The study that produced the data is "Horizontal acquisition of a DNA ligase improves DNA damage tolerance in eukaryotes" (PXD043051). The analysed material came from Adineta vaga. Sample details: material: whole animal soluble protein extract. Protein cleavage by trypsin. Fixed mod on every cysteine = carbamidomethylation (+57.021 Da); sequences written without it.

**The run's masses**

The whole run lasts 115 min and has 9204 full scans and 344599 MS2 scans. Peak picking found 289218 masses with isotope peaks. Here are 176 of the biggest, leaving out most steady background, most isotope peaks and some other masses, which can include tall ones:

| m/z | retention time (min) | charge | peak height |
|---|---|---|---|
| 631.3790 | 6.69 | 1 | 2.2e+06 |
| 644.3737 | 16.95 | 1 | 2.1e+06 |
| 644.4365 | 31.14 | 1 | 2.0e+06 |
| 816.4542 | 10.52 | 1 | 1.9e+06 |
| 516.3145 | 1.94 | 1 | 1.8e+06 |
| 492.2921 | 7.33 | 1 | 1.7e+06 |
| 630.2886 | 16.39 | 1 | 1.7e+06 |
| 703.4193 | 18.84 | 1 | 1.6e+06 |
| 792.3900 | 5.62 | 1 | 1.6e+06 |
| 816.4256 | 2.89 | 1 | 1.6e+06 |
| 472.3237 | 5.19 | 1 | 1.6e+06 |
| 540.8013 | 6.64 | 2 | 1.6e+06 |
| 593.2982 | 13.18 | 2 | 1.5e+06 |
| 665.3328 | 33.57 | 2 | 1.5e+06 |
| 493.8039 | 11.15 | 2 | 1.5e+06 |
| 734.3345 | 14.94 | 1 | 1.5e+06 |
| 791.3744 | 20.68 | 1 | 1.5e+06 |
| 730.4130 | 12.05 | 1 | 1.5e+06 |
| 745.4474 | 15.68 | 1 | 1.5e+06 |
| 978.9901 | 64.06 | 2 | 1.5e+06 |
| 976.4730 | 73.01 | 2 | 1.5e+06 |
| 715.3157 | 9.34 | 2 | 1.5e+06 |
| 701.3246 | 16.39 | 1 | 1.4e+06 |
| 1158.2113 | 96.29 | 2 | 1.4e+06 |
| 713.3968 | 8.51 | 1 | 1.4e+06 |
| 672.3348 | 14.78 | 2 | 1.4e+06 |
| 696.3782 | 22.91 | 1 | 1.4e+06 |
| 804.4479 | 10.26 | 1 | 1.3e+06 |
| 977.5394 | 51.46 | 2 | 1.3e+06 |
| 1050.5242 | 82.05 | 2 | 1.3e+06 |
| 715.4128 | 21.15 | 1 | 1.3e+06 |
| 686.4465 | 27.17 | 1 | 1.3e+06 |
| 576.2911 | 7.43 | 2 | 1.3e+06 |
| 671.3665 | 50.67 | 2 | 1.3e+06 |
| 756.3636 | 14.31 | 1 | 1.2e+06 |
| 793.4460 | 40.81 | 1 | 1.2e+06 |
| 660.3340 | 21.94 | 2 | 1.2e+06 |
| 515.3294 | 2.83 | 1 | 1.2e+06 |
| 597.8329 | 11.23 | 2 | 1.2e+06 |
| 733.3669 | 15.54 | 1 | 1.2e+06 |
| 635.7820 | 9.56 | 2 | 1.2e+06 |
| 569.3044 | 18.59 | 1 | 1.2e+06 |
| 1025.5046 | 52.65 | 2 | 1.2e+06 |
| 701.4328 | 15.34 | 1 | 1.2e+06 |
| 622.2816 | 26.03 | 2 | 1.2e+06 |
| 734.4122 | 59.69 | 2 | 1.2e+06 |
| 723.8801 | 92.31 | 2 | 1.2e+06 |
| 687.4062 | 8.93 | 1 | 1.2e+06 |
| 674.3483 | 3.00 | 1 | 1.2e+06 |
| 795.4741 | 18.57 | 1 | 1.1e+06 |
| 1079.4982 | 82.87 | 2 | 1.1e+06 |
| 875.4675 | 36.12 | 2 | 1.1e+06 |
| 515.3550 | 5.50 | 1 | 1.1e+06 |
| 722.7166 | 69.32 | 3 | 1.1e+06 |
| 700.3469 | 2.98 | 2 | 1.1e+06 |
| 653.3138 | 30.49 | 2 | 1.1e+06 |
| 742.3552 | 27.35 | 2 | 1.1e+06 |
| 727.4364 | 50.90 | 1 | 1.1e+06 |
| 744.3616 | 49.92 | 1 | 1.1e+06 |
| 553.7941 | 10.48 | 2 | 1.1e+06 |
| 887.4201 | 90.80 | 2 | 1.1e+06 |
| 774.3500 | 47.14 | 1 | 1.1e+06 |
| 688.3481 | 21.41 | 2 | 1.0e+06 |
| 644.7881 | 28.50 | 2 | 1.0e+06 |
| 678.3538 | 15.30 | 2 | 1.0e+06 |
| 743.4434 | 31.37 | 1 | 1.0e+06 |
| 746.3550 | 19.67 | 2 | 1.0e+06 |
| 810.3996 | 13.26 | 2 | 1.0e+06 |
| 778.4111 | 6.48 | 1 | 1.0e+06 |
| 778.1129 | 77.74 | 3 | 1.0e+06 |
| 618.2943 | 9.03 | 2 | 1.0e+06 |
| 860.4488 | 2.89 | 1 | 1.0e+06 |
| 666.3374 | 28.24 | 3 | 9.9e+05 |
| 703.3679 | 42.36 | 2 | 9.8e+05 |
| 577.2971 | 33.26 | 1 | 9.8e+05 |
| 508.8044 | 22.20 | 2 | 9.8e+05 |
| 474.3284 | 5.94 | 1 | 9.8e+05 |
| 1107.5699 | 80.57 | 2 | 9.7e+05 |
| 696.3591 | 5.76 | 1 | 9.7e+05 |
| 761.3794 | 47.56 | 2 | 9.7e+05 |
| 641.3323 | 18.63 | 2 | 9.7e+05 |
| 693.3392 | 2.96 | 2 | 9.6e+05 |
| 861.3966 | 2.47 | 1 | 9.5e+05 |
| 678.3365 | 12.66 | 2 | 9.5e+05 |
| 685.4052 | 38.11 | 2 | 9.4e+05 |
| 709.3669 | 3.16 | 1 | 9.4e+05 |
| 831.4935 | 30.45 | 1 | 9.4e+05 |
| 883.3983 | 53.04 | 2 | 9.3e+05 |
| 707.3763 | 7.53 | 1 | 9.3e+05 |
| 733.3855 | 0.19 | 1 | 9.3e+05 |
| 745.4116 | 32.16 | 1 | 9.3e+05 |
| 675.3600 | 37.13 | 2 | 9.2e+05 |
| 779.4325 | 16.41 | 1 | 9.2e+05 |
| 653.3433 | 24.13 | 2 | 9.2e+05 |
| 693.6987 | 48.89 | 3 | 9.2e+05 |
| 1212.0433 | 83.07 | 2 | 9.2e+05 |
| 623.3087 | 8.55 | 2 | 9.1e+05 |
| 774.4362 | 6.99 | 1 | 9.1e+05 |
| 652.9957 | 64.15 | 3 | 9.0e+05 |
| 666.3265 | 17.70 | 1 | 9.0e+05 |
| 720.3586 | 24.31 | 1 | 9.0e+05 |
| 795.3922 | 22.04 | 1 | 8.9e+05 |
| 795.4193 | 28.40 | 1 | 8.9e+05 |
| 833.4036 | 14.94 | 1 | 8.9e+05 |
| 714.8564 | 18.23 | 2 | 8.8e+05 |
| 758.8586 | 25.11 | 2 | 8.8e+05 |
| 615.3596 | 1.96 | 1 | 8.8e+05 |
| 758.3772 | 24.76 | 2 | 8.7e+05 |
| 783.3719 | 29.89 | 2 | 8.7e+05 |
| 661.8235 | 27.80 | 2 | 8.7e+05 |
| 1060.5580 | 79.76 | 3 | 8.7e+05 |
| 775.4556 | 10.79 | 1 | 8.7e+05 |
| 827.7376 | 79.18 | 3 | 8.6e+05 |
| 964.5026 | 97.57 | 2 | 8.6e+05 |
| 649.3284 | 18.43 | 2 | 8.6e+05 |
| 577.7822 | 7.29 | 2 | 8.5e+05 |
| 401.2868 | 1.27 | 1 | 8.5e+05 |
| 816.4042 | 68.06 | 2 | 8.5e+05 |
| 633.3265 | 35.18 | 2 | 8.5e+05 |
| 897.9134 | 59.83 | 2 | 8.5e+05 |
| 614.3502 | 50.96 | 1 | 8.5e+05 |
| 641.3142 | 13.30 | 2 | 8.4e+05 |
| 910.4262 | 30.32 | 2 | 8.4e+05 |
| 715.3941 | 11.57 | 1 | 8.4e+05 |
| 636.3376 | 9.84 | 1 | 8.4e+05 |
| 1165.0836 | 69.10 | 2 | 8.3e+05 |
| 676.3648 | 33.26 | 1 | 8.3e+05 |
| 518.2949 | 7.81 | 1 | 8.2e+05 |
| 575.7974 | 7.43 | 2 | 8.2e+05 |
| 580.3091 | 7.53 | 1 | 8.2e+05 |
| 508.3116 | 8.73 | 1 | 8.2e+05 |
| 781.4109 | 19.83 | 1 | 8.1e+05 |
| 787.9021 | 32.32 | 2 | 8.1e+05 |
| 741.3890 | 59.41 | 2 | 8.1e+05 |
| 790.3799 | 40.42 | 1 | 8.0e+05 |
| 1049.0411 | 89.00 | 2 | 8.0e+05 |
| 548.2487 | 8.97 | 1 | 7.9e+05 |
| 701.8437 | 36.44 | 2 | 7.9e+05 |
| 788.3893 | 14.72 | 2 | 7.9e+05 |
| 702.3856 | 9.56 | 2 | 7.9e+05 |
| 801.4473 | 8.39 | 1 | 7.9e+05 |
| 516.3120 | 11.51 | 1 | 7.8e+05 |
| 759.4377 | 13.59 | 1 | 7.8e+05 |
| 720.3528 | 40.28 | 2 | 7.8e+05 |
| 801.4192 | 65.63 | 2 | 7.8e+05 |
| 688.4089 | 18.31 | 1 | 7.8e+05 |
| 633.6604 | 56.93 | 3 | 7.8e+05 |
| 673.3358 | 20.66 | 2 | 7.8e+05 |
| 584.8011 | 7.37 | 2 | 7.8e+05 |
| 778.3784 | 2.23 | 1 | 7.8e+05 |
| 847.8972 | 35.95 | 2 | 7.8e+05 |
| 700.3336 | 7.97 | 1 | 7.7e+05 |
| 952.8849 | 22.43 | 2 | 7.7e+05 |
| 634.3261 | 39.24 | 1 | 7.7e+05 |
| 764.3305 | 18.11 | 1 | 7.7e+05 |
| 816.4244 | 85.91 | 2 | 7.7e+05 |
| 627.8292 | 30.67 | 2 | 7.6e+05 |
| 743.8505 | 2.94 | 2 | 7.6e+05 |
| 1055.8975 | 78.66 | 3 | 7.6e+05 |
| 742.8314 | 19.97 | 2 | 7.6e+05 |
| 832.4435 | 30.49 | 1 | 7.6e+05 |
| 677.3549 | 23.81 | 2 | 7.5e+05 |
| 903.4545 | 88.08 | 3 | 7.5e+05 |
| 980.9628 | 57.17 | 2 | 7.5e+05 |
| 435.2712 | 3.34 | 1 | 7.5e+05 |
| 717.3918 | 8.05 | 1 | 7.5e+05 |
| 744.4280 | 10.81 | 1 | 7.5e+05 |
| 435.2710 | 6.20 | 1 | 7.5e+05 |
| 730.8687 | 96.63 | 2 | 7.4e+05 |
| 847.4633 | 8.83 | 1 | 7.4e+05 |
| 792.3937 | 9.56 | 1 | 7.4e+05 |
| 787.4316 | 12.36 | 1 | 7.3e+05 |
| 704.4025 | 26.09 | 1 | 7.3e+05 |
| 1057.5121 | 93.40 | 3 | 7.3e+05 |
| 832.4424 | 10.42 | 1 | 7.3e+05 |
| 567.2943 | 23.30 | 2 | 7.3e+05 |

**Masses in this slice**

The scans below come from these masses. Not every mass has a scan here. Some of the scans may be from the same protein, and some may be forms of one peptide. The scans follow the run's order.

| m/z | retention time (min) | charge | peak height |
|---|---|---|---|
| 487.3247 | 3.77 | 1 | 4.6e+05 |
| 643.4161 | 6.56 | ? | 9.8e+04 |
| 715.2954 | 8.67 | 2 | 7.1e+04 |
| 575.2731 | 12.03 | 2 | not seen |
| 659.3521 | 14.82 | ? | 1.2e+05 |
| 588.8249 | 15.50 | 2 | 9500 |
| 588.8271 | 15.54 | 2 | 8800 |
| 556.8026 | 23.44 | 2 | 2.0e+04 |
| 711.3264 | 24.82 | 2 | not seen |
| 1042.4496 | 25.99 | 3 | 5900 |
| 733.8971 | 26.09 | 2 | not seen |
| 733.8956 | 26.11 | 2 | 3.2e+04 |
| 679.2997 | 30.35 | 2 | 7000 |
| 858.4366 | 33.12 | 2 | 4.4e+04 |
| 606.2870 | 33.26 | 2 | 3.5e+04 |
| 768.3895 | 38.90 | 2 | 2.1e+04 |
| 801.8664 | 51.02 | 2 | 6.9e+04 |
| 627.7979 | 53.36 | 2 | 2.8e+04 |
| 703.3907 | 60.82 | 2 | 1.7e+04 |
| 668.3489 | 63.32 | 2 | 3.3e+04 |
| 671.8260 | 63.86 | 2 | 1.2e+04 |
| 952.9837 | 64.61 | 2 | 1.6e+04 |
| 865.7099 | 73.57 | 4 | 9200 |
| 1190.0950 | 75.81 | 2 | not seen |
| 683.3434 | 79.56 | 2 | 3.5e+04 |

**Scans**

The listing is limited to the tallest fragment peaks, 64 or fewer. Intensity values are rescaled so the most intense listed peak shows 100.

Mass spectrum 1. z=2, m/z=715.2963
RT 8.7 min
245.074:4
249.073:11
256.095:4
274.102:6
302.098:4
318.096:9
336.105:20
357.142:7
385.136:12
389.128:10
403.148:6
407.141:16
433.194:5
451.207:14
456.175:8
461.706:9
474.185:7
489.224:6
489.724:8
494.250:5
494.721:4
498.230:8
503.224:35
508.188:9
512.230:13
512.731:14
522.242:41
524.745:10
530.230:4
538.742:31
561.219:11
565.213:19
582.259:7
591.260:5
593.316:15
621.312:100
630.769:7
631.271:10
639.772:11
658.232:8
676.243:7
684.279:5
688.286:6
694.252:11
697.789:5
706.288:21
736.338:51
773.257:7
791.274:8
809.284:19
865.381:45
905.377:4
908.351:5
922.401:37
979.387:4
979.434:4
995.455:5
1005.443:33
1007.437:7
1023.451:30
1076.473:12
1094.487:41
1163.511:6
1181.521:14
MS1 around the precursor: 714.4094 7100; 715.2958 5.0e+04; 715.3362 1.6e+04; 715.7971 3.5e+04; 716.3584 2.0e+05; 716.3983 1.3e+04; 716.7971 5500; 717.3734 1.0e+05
Peak annotations: 249.073 [y2], 256.095 [int(ASD-H2O)], 274.102 [int(ASD)], 302.098 [int(DEG)], 318.096 [y3-H2O], 336.105 [y3], 389.128 [y4-H2O], 403.148 [int(DEGT)], 407.141 [y4], 433.194 [b8^2], 451.207 [b4], 461.706 [b9^2], 494.250 [a5], 503.224 [b10-H2O^2], 508.188 [y5], 512.230 [b10^2], 512.731 [b10^2 iso1], 522.242 [b5], 538.742 [b11-H2O^2], 565.213 [y6], 582.259 [b12-H2O^2], 591.260 [b12^2], 593.316 [a6], 621.312 [b6], 639.772 [b13-H2O^2], 676.243 [y7-H2O], 694.252 [y7], 706.288 [prec-H2O^2], 736.338 [b7], 791.274 [y8-H2O], 809.284 [y8], 865.381 [b8], 905.377 [b9-NH3], 908.351 [y9], 922.401 [b9], 979.387 [y10], 995.455 [a10], 1005.443 [b10-H2O], 1023.451 [b10], 1076.473 [b11-H2O], 1094.487 [b11], 1163.511 [b12-H2O], 1181.521 [b12]
Best hit: HGQQAVDEGTASDD, near certain

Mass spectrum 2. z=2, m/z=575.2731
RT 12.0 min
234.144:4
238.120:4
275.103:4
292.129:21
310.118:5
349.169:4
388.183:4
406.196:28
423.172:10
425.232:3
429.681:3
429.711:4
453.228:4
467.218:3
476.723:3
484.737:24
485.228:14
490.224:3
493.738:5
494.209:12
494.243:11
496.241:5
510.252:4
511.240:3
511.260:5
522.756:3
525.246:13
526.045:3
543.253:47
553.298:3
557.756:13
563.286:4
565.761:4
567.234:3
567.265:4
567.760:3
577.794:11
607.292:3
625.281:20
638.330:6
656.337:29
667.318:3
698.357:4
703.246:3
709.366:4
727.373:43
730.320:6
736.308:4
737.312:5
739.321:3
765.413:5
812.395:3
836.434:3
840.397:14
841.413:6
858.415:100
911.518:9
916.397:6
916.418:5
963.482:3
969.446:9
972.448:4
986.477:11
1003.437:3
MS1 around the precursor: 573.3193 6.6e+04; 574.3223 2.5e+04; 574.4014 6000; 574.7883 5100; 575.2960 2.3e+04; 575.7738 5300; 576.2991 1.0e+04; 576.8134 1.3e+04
Peak annotations: 234.144 [y2], 275.103 [b2-NH3], 292.129 [b2], 310.118 [int(HGD)], 349.169 [y3], 388.183 [y4-H2O], 406.196 [y4], 423.172 [b3], 429.711 [y8^2], 453.228 [int(MAIH)], 484.737 [y9-H2O^2], 485.228 [y9-NH3^2], 493.738 [y9^2], 494.209 [b4], 525.246 [y5-H2O], 543.253 [y5], 607.292 [b5], 638.330 [y6-H2O], 656.337 [y6], 709.366 [y7-H2O], 727.373 [y7], 840.397 [y8-H2O], 858.415 [y8], 916.397 [b8], 969.446 [y9-NH3], 986.477 [y9], 1003.437 [b9]
Best hit: YQMAIHGDSK, near certain

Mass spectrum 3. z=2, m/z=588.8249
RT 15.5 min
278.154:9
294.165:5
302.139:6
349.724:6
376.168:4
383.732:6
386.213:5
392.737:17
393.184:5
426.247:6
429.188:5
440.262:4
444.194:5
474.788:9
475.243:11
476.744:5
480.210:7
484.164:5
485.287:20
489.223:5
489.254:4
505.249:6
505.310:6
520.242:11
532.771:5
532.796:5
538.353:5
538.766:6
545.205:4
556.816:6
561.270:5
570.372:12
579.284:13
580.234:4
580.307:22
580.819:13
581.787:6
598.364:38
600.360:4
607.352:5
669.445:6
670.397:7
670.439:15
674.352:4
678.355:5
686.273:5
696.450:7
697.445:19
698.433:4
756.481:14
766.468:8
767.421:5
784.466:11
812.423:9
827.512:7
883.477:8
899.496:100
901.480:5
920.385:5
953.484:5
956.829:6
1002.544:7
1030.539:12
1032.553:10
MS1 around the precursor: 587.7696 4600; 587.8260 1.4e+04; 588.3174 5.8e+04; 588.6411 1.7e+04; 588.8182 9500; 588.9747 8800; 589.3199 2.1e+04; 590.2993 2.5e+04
Peak annotations: 278.154 [y2], 383.732 [b7-H2O^2], 386.213 [b3], 392.737 [b7^2], 393.184 [y3], 480.210 [y4], 485.287 [b4], 561.270 [y5-H2O], 570.372 [a5], 579.284 [y5], 580.307 [prec-NH3^2], 598.364 [b5], 669.445 [a6], 674.352 [y6-H2O], 697.445 [b6], 766.468 [b7-H2O], 784.466 [b7], 899.496 [b8], 1002.544 [y9-H2O], 1030.539 [b9]
Best hit: RQTVIVSDMK, near certain

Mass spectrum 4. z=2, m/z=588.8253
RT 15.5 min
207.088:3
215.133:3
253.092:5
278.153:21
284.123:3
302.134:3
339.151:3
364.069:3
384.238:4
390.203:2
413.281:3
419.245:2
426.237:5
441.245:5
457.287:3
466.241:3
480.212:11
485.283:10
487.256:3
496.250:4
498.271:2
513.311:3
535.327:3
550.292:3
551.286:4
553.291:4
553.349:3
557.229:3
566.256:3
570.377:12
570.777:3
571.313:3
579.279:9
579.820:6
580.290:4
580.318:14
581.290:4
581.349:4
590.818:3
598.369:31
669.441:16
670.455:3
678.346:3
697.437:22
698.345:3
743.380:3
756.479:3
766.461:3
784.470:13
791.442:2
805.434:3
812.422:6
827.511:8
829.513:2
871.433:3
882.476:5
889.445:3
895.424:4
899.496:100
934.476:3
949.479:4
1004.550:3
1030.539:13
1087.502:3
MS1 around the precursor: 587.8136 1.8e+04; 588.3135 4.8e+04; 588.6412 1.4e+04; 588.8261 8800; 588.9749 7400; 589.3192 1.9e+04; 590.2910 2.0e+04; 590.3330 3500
The same precursor as scan 3 and at about the same time. The peaks in common include that scan's b5, b6, b7, b8, b9, y2, y4 and y5.
Peak annotations: 278.153 [y2], 284.123 [int(VSD-H2O)], 302.134 [int(VSD)], 441.245 [b8-H2O^2], 457.287 [a4], 480.212 [y4], 485.283 [b4], 570.377 [a5], 579.279 [y5], 579.820 [prec-H2O^2], 580.318 [prec-NH3^2], 581.349 [b5-NH3], 598.369 [b5], 669.441 [a6], 697.437 [b6], 756.479 [a7], 766.461 [b7-H2O], 784.470 [b7], 791.442 [y7], 882.476 [b8-NH3], 899.496 [b8], 1030.539 [b9]
Best hit: RQTVIVSDMK, near certain

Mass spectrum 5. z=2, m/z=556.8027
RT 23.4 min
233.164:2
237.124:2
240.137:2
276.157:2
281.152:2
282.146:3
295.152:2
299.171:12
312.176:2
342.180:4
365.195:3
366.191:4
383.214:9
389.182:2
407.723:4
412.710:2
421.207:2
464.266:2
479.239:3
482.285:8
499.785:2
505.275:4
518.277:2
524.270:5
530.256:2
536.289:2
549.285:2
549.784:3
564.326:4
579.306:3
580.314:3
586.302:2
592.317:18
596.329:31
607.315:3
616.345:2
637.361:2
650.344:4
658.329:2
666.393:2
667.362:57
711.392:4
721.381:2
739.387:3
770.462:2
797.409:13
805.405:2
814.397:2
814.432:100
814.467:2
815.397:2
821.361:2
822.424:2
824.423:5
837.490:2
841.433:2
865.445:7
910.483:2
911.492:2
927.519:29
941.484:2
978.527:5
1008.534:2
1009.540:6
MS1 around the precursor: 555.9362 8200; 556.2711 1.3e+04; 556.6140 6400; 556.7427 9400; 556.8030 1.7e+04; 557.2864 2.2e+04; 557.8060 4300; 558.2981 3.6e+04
Peak annotations: 282.146 [b3-NH3], 295.152 [y2-NH3], 299.171 [b3], 312.176 [y2], 366.191 [y3-NH3], 383.214 [y3], 407.723 [y7^2], 464.266 [y8^2], 482.285 [y4], 499.785 [y9^2], 579.306 [y5-NH3], 596.329 [y5], 650.344 [y6-NH3], 667.362 [y6], 797.409 [y7-NH3], 814.432 [y7], 910.483 [y8-NH3], 911.492 [y8-NH3 iso1], 927.519 [y8]
Best hit: NAIFANVAHR, near certain

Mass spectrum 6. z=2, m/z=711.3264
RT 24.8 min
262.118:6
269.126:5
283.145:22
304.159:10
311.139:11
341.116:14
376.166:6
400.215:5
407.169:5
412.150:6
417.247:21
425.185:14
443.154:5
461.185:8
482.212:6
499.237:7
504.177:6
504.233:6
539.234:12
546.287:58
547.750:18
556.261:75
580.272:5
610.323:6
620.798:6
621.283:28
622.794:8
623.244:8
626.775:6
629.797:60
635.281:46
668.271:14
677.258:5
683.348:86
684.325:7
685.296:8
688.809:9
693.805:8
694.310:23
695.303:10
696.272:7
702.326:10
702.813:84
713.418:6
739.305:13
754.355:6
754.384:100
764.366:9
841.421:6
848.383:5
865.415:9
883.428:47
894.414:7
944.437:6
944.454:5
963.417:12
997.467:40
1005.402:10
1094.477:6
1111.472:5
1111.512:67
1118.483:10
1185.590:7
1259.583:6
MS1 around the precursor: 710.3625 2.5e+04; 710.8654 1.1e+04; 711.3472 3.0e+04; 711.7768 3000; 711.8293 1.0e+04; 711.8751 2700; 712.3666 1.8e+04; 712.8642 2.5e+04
Peak annotations: 262.118 [int(FN)], 283.145 [a2], 304.159 [y2], 311.139 [b2], 400.215 [y3-NH3], 407.169 [b3-H2O], 417.247 [y3], 425.185 [b3], 499.237 [y8^2], 539.234 [b4], 546.287 [y4], 547.750 [y9-NH3^2], 556.261 [y9^2], 620.798 [y10-H2O^2], 621.283 [y10-NH3^2], 629.797 [y10^2], 668.271 [b5], 683.348 [y5], 702.326 [prec-H2O^2], 702.813 [prec-NH3^2], 739.305 [b6], 754.384 [y6], 865.415 [y7-H2O], 883.428 [y7], 997.467 [y8], 1005.402 [b8], 1094.477 [y9-NH3], 1111.512 [y9], 1118.483 [b9]
Best hit: YFNNEAHELER, near certain

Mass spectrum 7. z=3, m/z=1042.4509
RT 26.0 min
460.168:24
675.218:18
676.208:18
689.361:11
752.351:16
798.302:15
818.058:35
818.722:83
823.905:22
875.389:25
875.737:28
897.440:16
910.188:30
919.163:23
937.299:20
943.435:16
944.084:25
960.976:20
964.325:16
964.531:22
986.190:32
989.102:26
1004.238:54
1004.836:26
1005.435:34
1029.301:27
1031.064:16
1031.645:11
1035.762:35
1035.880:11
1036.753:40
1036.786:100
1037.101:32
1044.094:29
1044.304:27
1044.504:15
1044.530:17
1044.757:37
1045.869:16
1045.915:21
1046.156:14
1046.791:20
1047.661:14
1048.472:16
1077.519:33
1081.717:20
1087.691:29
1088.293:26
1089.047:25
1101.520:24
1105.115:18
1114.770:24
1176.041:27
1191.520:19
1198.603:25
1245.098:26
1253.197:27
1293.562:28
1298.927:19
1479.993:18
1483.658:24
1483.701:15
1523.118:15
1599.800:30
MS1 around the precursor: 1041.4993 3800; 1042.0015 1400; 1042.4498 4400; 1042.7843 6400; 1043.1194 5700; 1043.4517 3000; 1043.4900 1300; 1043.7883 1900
Peak annotations: nothing assigned
Best hit: unknown

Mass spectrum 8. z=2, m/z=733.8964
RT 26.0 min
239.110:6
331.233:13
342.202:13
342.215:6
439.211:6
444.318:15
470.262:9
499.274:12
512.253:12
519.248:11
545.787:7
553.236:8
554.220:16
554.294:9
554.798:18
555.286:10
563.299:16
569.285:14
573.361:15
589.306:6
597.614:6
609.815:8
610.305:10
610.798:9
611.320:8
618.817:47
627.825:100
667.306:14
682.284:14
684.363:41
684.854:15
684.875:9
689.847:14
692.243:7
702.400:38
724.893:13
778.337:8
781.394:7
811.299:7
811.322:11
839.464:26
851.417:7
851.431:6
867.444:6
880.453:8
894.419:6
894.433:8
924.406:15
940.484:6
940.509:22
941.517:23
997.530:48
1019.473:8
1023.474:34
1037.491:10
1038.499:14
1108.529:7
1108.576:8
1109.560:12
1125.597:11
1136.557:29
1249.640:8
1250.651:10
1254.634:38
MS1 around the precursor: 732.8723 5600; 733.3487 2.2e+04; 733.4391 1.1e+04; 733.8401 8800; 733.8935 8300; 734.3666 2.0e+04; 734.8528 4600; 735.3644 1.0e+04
Peak annotations: nothing assigned
Best hit: unknown

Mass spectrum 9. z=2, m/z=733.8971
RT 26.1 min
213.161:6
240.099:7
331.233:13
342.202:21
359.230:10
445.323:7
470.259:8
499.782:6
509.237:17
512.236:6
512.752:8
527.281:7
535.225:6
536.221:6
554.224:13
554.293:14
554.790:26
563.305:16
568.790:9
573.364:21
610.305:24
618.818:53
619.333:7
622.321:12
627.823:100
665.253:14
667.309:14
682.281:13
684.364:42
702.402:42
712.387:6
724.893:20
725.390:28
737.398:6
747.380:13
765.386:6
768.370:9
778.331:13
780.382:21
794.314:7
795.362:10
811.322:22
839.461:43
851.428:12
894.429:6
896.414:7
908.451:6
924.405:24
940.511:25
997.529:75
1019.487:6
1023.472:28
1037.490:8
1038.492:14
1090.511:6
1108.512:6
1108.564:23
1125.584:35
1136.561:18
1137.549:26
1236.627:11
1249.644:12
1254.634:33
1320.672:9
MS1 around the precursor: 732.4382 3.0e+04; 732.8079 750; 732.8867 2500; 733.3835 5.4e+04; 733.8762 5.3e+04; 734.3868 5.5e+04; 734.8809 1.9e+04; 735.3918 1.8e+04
Peak annotations: nothing assigned
Best hit: unknown

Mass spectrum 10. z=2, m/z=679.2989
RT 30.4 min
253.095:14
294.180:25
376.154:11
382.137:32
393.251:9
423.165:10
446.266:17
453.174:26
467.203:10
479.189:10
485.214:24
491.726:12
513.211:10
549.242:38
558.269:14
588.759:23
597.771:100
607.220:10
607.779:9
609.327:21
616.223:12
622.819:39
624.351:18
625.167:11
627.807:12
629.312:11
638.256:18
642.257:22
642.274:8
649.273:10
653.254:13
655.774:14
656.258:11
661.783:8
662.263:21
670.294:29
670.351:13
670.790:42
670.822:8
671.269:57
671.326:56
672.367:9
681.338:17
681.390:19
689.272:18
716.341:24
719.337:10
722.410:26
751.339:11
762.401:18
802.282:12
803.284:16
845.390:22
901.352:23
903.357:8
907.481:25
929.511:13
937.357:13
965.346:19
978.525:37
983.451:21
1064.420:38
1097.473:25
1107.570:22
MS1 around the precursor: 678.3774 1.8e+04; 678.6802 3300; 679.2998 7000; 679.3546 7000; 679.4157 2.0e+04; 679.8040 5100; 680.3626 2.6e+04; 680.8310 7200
Peak annotations: 294.180 [y2], 376.154 [b3], 382.137 [int(DHE)], 393.251 [y3], 479.189 [int(PDHE)], 485.214 [a4], 491.726 [y7^2], 513.211 [b4], 549.242 [y8^2], 588.759 [y9-H2O^2], 597.771 [y9^2], 642.257 [b5], 670.294 [prec-H2O^2], 670.790 [prec-NH3^2], 716.341 [y5], 802.282 [b6], 845.390 [y6], 937.357 [a7], 965.346 [b7], 1064.420 [b8], 1097.473 [y8]
Best hit: YPDHECYVFK, near certain

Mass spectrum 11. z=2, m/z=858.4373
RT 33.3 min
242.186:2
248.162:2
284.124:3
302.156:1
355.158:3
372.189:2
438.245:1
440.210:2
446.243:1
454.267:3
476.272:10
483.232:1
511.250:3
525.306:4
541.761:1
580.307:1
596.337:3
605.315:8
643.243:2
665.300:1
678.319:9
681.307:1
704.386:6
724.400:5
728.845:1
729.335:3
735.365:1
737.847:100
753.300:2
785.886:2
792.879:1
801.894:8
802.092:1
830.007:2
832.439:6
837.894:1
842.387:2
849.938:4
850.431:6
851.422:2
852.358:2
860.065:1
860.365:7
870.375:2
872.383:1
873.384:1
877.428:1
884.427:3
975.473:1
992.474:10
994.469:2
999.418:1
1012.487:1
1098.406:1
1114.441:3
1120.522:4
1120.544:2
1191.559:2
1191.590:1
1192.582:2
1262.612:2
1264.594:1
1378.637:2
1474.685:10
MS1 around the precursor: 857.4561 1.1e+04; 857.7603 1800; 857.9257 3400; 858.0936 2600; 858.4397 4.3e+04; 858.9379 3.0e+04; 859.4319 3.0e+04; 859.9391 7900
Peak annotations: 242.186 [b2], 248.162 [y2], 284.124 [int(PN(deam)A)], 454.267 [b4], 476.272 [y4], 525.306 [b5], 678.319 [b12^2], 728.845 [y13-H2O^2], 729.335 [y13-NH3^2], 737.847 [y13^2], 792.879 [y14-H2O^2], 801.894 [y14^2], 1012.487 [b9-NH3], 1191.559 [y10], 1262.612 [y11], 1474.685 [y13]
Best hit: LKPN(deam)ASKCEPNDITK, very likely

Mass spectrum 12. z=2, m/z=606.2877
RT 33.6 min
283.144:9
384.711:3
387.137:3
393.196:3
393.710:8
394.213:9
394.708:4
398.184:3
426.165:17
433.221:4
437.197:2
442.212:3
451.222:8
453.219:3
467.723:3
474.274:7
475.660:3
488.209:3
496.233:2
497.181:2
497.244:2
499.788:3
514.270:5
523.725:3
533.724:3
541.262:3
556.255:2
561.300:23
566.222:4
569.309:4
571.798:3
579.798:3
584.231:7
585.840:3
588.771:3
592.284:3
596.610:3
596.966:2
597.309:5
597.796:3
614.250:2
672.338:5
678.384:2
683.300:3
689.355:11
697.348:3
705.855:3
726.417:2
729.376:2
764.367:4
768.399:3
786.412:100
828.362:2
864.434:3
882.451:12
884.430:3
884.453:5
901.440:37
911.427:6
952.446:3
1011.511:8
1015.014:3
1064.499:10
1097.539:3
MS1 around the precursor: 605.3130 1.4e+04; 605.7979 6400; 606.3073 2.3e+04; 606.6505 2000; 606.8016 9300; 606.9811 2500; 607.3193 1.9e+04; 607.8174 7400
Peak annotations: 283.144 [a2], 393.710 [y7^2], 426.165 [b3], 442.212 [y8-H2O^2], 451.222 [y8^2], 474.274 [y4], 561.300 [y5], 672.338 [y6-NH3], 689.355 [y6], 768.399 [y7-H2O], 786.412 [y7], 901.440 [y8], 1064.499 [y9]
Best hit: FYDPQSGQ(deam)IR, very likely

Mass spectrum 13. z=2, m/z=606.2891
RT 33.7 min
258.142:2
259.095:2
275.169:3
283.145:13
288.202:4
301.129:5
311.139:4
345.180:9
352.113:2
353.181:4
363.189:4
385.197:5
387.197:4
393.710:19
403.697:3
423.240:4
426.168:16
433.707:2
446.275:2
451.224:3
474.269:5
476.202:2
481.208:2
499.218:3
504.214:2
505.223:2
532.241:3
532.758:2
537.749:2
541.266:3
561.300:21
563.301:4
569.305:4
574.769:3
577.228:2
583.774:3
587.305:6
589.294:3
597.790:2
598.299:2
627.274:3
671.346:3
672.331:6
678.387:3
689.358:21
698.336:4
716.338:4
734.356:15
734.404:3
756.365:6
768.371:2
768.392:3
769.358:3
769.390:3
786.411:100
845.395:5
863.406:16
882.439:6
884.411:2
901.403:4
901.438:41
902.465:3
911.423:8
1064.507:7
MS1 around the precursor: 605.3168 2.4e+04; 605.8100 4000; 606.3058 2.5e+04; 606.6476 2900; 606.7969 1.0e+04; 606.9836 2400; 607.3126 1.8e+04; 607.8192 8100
The same precursor as scan 12 and at about the same time. The peaks in common include that scan's y4, y5, y6, y7, y7^2, y8, y8^2 and y9.
Peak annotations: 283.145 [a2], 288.202 [y2], 311.139 [b2], 345.180 [y6^2], 385.197 [y7-NH3^2], 393.710 [y7^2], 426.168 [b3], 451.224 [y8^2], 474.269 [y4], 499.218 [int(PQSGQ(deam))], 532.758 [y9^2], 561.300 [y5], 671.346 [y6-H2O], 672.331 [y6-NH3], 689.358 [y6], 769.390 [y7-NH3], 786.411 [y7], 884.411 [y8-NH3], 901.438 [y8], 1064.507 [y9]
Best hit: FYDPQSGQ(deam)IR, very likely

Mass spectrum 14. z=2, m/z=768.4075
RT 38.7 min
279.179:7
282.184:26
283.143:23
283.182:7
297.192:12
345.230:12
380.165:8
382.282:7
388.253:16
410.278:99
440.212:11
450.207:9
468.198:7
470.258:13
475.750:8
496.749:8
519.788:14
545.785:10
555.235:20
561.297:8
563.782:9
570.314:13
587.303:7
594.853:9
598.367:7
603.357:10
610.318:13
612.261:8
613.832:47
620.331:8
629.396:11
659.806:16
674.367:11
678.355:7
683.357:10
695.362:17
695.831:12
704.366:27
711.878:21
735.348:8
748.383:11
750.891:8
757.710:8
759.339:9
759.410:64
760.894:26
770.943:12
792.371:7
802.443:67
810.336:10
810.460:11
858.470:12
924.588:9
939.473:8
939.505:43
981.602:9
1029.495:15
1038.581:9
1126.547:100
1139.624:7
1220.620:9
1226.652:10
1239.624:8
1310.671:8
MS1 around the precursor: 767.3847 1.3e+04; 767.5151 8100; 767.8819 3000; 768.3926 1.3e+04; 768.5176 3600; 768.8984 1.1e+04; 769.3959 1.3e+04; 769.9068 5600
Peak annotations: 279.179 [b3-H2O], 282.184 [int(PAL)], 297.192 [b3], 382.282 [a4], 410.278 [b4], 545.785 [b10^2], 563.782 [y10^2], 695.362 [b13^2], 704.366 [y13^2], 759.410 [prec-H2O^2], 1029.495 [y9], 1126.547 [y10], 1239.624 [y11], 1310.671 [y12]
Best hit: KPALPTFSM(ox)TEVAK, very likely
Probably co-isolated: FYSTVHGALESGIR, charge 2, m/z 768.90; its peaks: 561.297 [y5], 735.348 [b6], 792.371 [b7], 802.443 [y8], 939.505 [y9], 1139.624 [y11], 1226.652 [y12]

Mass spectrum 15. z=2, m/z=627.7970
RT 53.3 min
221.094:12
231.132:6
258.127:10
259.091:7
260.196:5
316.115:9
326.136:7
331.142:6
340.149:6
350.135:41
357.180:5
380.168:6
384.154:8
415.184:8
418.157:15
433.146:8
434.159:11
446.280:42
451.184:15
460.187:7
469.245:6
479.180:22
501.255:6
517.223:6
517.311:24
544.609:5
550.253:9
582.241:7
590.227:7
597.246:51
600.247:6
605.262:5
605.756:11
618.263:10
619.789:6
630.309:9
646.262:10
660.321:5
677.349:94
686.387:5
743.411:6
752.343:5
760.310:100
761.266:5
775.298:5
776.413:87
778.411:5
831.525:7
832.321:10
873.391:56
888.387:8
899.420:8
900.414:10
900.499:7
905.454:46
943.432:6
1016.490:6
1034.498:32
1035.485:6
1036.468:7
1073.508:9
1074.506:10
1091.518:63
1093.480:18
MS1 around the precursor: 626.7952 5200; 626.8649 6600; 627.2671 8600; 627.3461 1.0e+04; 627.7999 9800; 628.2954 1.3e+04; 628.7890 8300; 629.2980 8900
Peak annotations: 221.094 [b2], 259.091 [int(EE)], 260.196 [y2], 316.115 [int(GEE)], 331.142 [int(VCA)], 350.135 [b3], 415.184 [int(GEEV)], 418.157 [int(CAW)], 446.280 [y3], 451.184 [a4], 460.187 [int(EVCA)], 479.180 [b4], 517.223 [int(VCAW)], 517.311 [y4], 660.321 [y5-NH3], 677.349 [y5], 776.413 [y6], 905.454 [y7], 1016.490 [y8-H2O], 1034.498 [y8], 1073.508 [y9-H2O], 1074.506 [y9-NH3], 1091.518 [y9]
Best hit: YGEEVCAWIK, near certain

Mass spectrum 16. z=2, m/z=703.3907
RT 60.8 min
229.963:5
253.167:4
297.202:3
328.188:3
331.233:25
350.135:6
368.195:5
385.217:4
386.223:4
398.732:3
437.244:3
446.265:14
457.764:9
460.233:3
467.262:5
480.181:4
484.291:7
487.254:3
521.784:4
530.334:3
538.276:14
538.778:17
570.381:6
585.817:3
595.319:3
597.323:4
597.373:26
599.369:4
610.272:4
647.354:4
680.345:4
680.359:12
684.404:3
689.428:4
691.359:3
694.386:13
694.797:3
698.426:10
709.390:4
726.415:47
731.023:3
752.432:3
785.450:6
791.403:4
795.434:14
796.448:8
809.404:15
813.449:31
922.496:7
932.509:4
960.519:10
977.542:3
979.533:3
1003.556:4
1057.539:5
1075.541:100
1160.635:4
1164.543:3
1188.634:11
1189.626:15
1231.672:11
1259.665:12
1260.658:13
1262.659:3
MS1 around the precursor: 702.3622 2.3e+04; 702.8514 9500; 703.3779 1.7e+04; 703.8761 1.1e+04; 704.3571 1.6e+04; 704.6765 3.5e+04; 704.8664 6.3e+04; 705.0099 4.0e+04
Peak annotations: nothing assigned
Best hit: none found

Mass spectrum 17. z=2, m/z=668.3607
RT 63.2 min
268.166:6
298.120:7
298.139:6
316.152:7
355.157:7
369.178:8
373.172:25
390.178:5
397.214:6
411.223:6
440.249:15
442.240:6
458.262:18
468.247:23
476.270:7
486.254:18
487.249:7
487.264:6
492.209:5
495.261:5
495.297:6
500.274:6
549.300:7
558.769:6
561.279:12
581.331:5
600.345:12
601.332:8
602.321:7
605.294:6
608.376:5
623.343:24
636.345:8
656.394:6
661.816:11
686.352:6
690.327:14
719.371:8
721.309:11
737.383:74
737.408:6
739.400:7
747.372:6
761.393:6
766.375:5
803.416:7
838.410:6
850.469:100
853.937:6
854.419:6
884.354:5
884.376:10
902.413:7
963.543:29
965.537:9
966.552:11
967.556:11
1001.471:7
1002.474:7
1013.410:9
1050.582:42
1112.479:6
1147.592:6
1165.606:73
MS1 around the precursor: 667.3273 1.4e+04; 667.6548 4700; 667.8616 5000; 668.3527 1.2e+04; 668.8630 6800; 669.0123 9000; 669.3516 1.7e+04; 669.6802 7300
Peak annotations: 298.139 [int(DSL-H2O)], 316.152 [int(DSL)], 355.157 [b4-H2O], 373.172 [b4], 458.262 [y4-H2O], 468.247 [b5-H2O], 476.270 [y4], 486.254 [b5], 492.209 [int(NFET)], 581.331 [b6-H2O], 623.343 [y5], 719.371 [y6-H2O], 737.383 [y6], 850.469 [y7], 963.543 [y8], 1050.582 [y9], 1147.592 [y10-H2O], 1165.606 [y10]
Best hit: AVDSLINFETVK, near certain

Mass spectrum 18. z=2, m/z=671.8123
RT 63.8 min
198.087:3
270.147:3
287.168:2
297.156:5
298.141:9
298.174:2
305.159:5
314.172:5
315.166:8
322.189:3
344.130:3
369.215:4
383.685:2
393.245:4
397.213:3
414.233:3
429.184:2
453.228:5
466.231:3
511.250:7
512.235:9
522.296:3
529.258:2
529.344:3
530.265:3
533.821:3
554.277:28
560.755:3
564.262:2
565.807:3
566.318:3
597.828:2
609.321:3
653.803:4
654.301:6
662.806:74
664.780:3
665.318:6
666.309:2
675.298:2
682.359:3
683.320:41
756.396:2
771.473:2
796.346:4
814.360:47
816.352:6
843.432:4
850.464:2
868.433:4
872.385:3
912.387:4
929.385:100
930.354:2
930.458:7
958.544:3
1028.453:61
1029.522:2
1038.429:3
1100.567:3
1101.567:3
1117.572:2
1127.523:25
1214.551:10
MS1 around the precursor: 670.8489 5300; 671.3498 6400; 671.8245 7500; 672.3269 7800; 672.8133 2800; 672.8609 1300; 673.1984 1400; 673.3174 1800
Peak annotations: 198.087 [b2-H2O], 287.168 [a3], 297.156 [b3-H2O], 298.141 [b3-NH3], 305.159 [y2-NH3], 314.172 [int(VVD)], 315.166 [b3], 322.189 [y2], 397.213 [b4-NH3], 414.233 [b4], 453.228 [y3], 511.250 [b5-H2O], 512.235 [b5-NH3], 529.258 [b5], 554.277 [y4], 564.262 [y9^2], 662.806 [prec-H2O^2], 683.320 [y5], 796.346 [y6-H2O], 814.360 [y6], 872.385 [b8-H2O], 929.385 [y7], 1028.453 [y8], 1127.523 [y9], 1214.551 [y10]
Best hit: QSVVDMETMFR, near certain

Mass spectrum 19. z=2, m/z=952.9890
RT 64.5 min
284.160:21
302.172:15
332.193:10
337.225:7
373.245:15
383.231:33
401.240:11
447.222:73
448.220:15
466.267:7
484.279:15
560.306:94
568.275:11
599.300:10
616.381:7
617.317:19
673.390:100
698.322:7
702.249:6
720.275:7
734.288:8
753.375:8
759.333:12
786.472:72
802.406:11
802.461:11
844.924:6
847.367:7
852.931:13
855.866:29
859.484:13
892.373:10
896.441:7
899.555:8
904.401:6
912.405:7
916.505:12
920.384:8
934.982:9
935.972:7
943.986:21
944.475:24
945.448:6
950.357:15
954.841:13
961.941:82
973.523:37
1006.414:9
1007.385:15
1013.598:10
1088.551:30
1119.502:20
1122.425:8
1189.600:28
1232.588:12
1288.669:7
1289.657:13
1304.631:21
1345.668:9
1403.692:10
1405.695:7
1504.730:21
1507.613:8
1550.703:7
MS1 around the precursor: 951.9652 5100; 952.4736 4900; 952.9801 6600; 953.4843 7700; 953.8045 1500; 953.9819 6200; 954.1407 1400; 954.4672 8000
Peak annotations: 284.160 [b3-H2O], 302.172 [b3], 332.193 [y3], 373.245 [a4], 383.231 [b4-H2O], 401.240 [b4], 447.222 [y4], 484.279 [b5-H2O], 560.306 [y5], 599.300 [b6-H2O], 617.317 [b6], 673.390 [y6], 759.333 [b7-H2O], 786.472 [y7], 802.406 [y14^2], 852.931 [y15^2], 892.373 [b8], 896.441 [y16^2], 899.555 [y8], 943.986 [prec-H2O^2], 944.475 [prec-NH3^2], 1006.414 [b9], 1013.598 [y9], 1119.502 [b10], 1232.588 [b11], 1288.669 [y11], 1345.668 [b12], 1403.692 [y12], 1504.730 [y13]
Best hit: LSTVTDCDNIIILDQGK, near certain

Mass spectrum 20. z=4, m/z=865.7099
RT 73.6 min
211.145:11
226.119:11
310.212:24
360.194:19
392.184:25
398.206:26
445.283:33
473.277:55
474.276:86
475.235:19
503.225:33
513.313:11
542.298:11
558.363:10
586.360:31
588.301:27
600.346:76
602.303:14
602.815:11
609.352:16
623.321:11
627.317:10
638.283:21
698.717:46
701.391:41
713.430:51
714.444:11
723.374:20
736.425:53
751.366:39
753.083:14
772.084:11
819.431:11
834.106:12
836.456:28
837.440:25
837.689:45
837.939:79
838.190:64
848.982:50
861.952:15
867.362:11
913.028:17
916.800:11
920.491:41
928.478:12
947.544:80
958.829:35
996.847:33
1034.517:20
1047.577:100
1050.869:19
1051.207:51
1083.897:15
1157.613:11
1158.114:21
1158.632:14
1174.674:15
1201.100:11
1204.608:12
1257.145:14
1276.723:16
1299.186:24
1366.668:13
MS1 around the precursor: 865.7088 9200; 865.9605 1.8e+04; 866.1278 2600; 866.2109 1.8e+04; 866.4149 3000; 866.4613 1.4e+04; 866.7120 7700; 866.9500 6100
Peak annotations: nothing assigned
Best hit: unknown

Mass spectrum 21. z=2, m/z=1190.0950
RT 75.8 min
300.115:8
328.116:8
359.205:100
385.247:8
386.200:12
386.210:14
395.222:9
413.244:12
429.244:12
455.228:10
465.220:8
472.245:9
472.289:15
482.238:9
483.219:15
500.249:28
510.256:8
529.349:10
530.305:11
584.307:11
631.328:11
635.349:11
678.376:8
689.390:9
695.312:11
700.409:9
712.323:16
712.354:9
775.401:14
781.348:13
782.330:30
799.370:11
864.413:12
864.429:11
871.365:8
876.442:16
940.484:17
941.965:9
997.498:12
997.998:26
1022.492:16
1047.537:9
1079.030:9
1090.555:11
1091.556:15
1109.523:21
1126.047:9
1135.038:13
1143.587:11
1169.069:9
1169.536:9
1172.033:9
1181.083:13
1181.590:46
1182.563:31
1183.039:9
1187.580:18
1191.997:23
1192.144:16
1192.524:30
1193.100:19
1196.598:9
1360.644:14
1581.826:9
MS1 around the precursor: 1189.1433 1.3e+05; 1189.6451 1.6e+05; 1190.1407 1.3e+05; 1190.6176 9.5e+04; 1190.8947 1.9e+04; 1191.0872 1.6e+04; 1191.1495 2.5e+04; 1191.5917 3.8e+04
Peak annotations: 386.200 [b4], 429.244 [y4], 482.238 [b5-H2O], 483.219 [b5-NH3], 500.249 [b5], 510.256 [int(PDSPL)], 695.312 [b7-NH3], 712.323 [b7], 775.401 [y8], 781.348 [b8-H2O], 782.330 [b8-NH3], 799.370 [b8], 876.442 [y9], 940.484 [y18^2], 997.498 [y19^2], 997.998 [y19^2 iso1], 1022.492 [y10-NH3], 1090.555 [y21^2], 1126.047 [y22^2], 1169.536 [y11-NH3], 1181.083 [prec-H2O^2], 1181.590 [prec-NH3^2]
Best hit: QASVNPDSPLAIFYTSGTTGQPK, very likely

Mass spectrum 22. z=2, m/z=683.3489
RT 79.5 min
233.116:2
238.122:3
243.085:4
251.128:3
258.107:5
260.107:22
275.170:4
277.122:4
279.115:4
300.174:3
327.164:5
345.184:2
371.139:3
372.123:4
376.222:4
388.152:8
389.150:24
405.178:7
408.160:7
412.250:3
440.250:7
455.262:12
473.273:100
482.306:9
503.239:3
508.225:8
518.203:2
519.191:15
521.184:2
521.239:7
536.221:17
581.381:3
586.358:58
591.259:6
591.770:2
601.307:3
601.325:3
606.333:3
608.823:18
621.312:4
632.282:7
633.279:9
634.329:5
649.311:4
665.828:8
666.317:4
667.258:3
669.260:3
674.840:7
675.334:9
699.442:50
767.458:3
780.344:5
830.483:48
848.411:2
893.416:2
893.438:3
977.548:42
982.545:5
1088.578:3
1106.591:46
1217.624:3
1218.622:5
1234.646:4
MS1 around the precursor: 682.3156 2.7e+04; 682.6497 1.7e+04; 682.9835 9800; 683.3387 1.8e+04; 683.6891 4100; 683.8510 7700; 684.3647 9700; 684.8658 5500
Peak annotations: 260.107 [b2], 371.139 [b3-H2O], 389.150 [b3], 508.225 [a4], 518.203 [b4-H2O], 536.221 [b4], 621.312 [a5], 649.311 [b5], 674.840 [prec-NH3^2], 830.483 [y7], 977.548 [y8], 1088.578 [y9-H2O], 1106.591 [y9]
Best hit: CVEFIQTINNK, likely

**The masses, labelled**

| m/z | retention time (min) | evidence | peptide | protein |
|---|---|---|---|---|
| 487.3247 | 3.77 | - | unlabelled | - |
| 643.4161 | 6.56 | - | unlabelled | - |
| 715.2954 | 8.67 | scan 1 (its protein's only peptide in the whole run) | HGQQAVDEGTASDD | Uncharacterized protein (A0A814G7L6) (rests on one peptide) |
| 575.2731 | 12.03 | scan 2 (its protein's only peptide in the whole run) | YQMAIHGDSK | arginyltransferase (A0A813ME46) (rests on one peptide) |
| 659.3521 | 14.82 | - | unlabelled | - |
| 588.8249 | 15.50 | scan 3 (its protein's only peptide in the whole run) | RQTVIVSDMK | Uncharacterized protein (A0A813R4D4) (rests on one peptide) |
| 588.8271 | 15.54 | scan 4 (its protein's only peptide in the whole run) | RQTVIVSDMK | Uncharacterized protein (A0A813R4D4) (rests on one peptide) |
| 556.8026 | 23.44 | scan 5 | NAIFANVAHR | Iron-sulfur clusters transporter ABCB7, mitochondrial (A0A818YWT5) |
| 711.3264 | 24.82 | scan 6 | YFNNEAHELER | Iron-sulfur clusters transporter ABCB7, mitochondrial (A0A818YWT5) |
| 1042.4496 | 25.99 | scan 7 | unlabelled | - |
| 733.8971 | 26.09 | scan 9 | unlabelled | - |
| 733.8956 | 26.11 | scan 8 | unlabelled | - |
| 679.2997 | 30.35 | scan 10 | YPDHECYVFK | Medium-chain acyl-CoA ligase ACSF2, mitochondrial (A0A819G0S5) |
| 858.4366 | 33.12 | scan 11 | LKPN(deam)ASKCEPNDITK | Medium-chain acyl-CoA ligase ACSF2, mitochondrial (A0A819G0S5) |
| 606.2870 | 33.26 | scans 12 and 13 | FYDPQSGQ(deam)IR | Iron-sulfur clusters transporter ABCB7, mitochondrial (A0A818YWT5) |
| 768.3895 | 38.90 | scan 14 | KPALPTFSM(ox)TEVAK | sulfite oxidase (A0A818J9V7) |
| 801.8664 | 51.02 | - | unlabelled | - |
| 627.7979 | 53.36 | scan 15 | YGEEVCAWIK | Medium-chain acyl-CoA ligase ACSF2, mitochondrial (A0A819G0S5) |
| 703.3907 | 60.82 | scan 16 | unlabelled | - |
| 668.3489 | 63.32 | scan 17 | AVDSLINFETVK | a variant or close relative of Iron-sulfur clusters transporter ABCB7, mitochondrial (A0A818YWT5) |
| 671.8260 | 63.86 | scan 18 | QSVVDMETMFR | Iron-sulfur clusters transporter ABCB7, mitochondrial (A0A818YWT5) |
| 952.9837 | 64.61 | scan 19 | LSTVTDCDNIIILDQGK | Iron-sulfur clusters transporter ABCB7, mitochondrial (A0A818YWT5) |
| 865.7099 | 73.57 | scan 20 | unlabelled | - |
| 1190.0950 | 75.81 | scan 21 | QASVNPDSPLAIFYTSGTTGQPK | a variant or close relative of Medium-chain acyl-CoA ligase ACSF2, mitochondrial (A0A819G0S5) |
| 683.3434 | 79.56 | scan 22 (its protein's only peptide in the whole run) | CVEFIQTINNK (uncertain) | NAD(P)(+)--arginine ADP-ribosyltransferase (A0A814QNP7), if the peptide is right (rests on one peptide) |

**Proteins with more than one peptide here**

- Scans 5, 6, 12, 13, 17, 18 and 19: 6 peptides of Iron-sulfur clusters transporter ABCB7, mitochondrial (JYZ213_LOCUS10234, A0A818YWT5, Adineta steineri) or of its close relatives.
- Scans 10, 11, 15 and 21: 4 peptides of Medium-chain acyl-CoA ligase ACSF2, mitochondrial (OXD698_LOCUS22550, A0A819G0S5, Adineta steineri) or of its close relatives.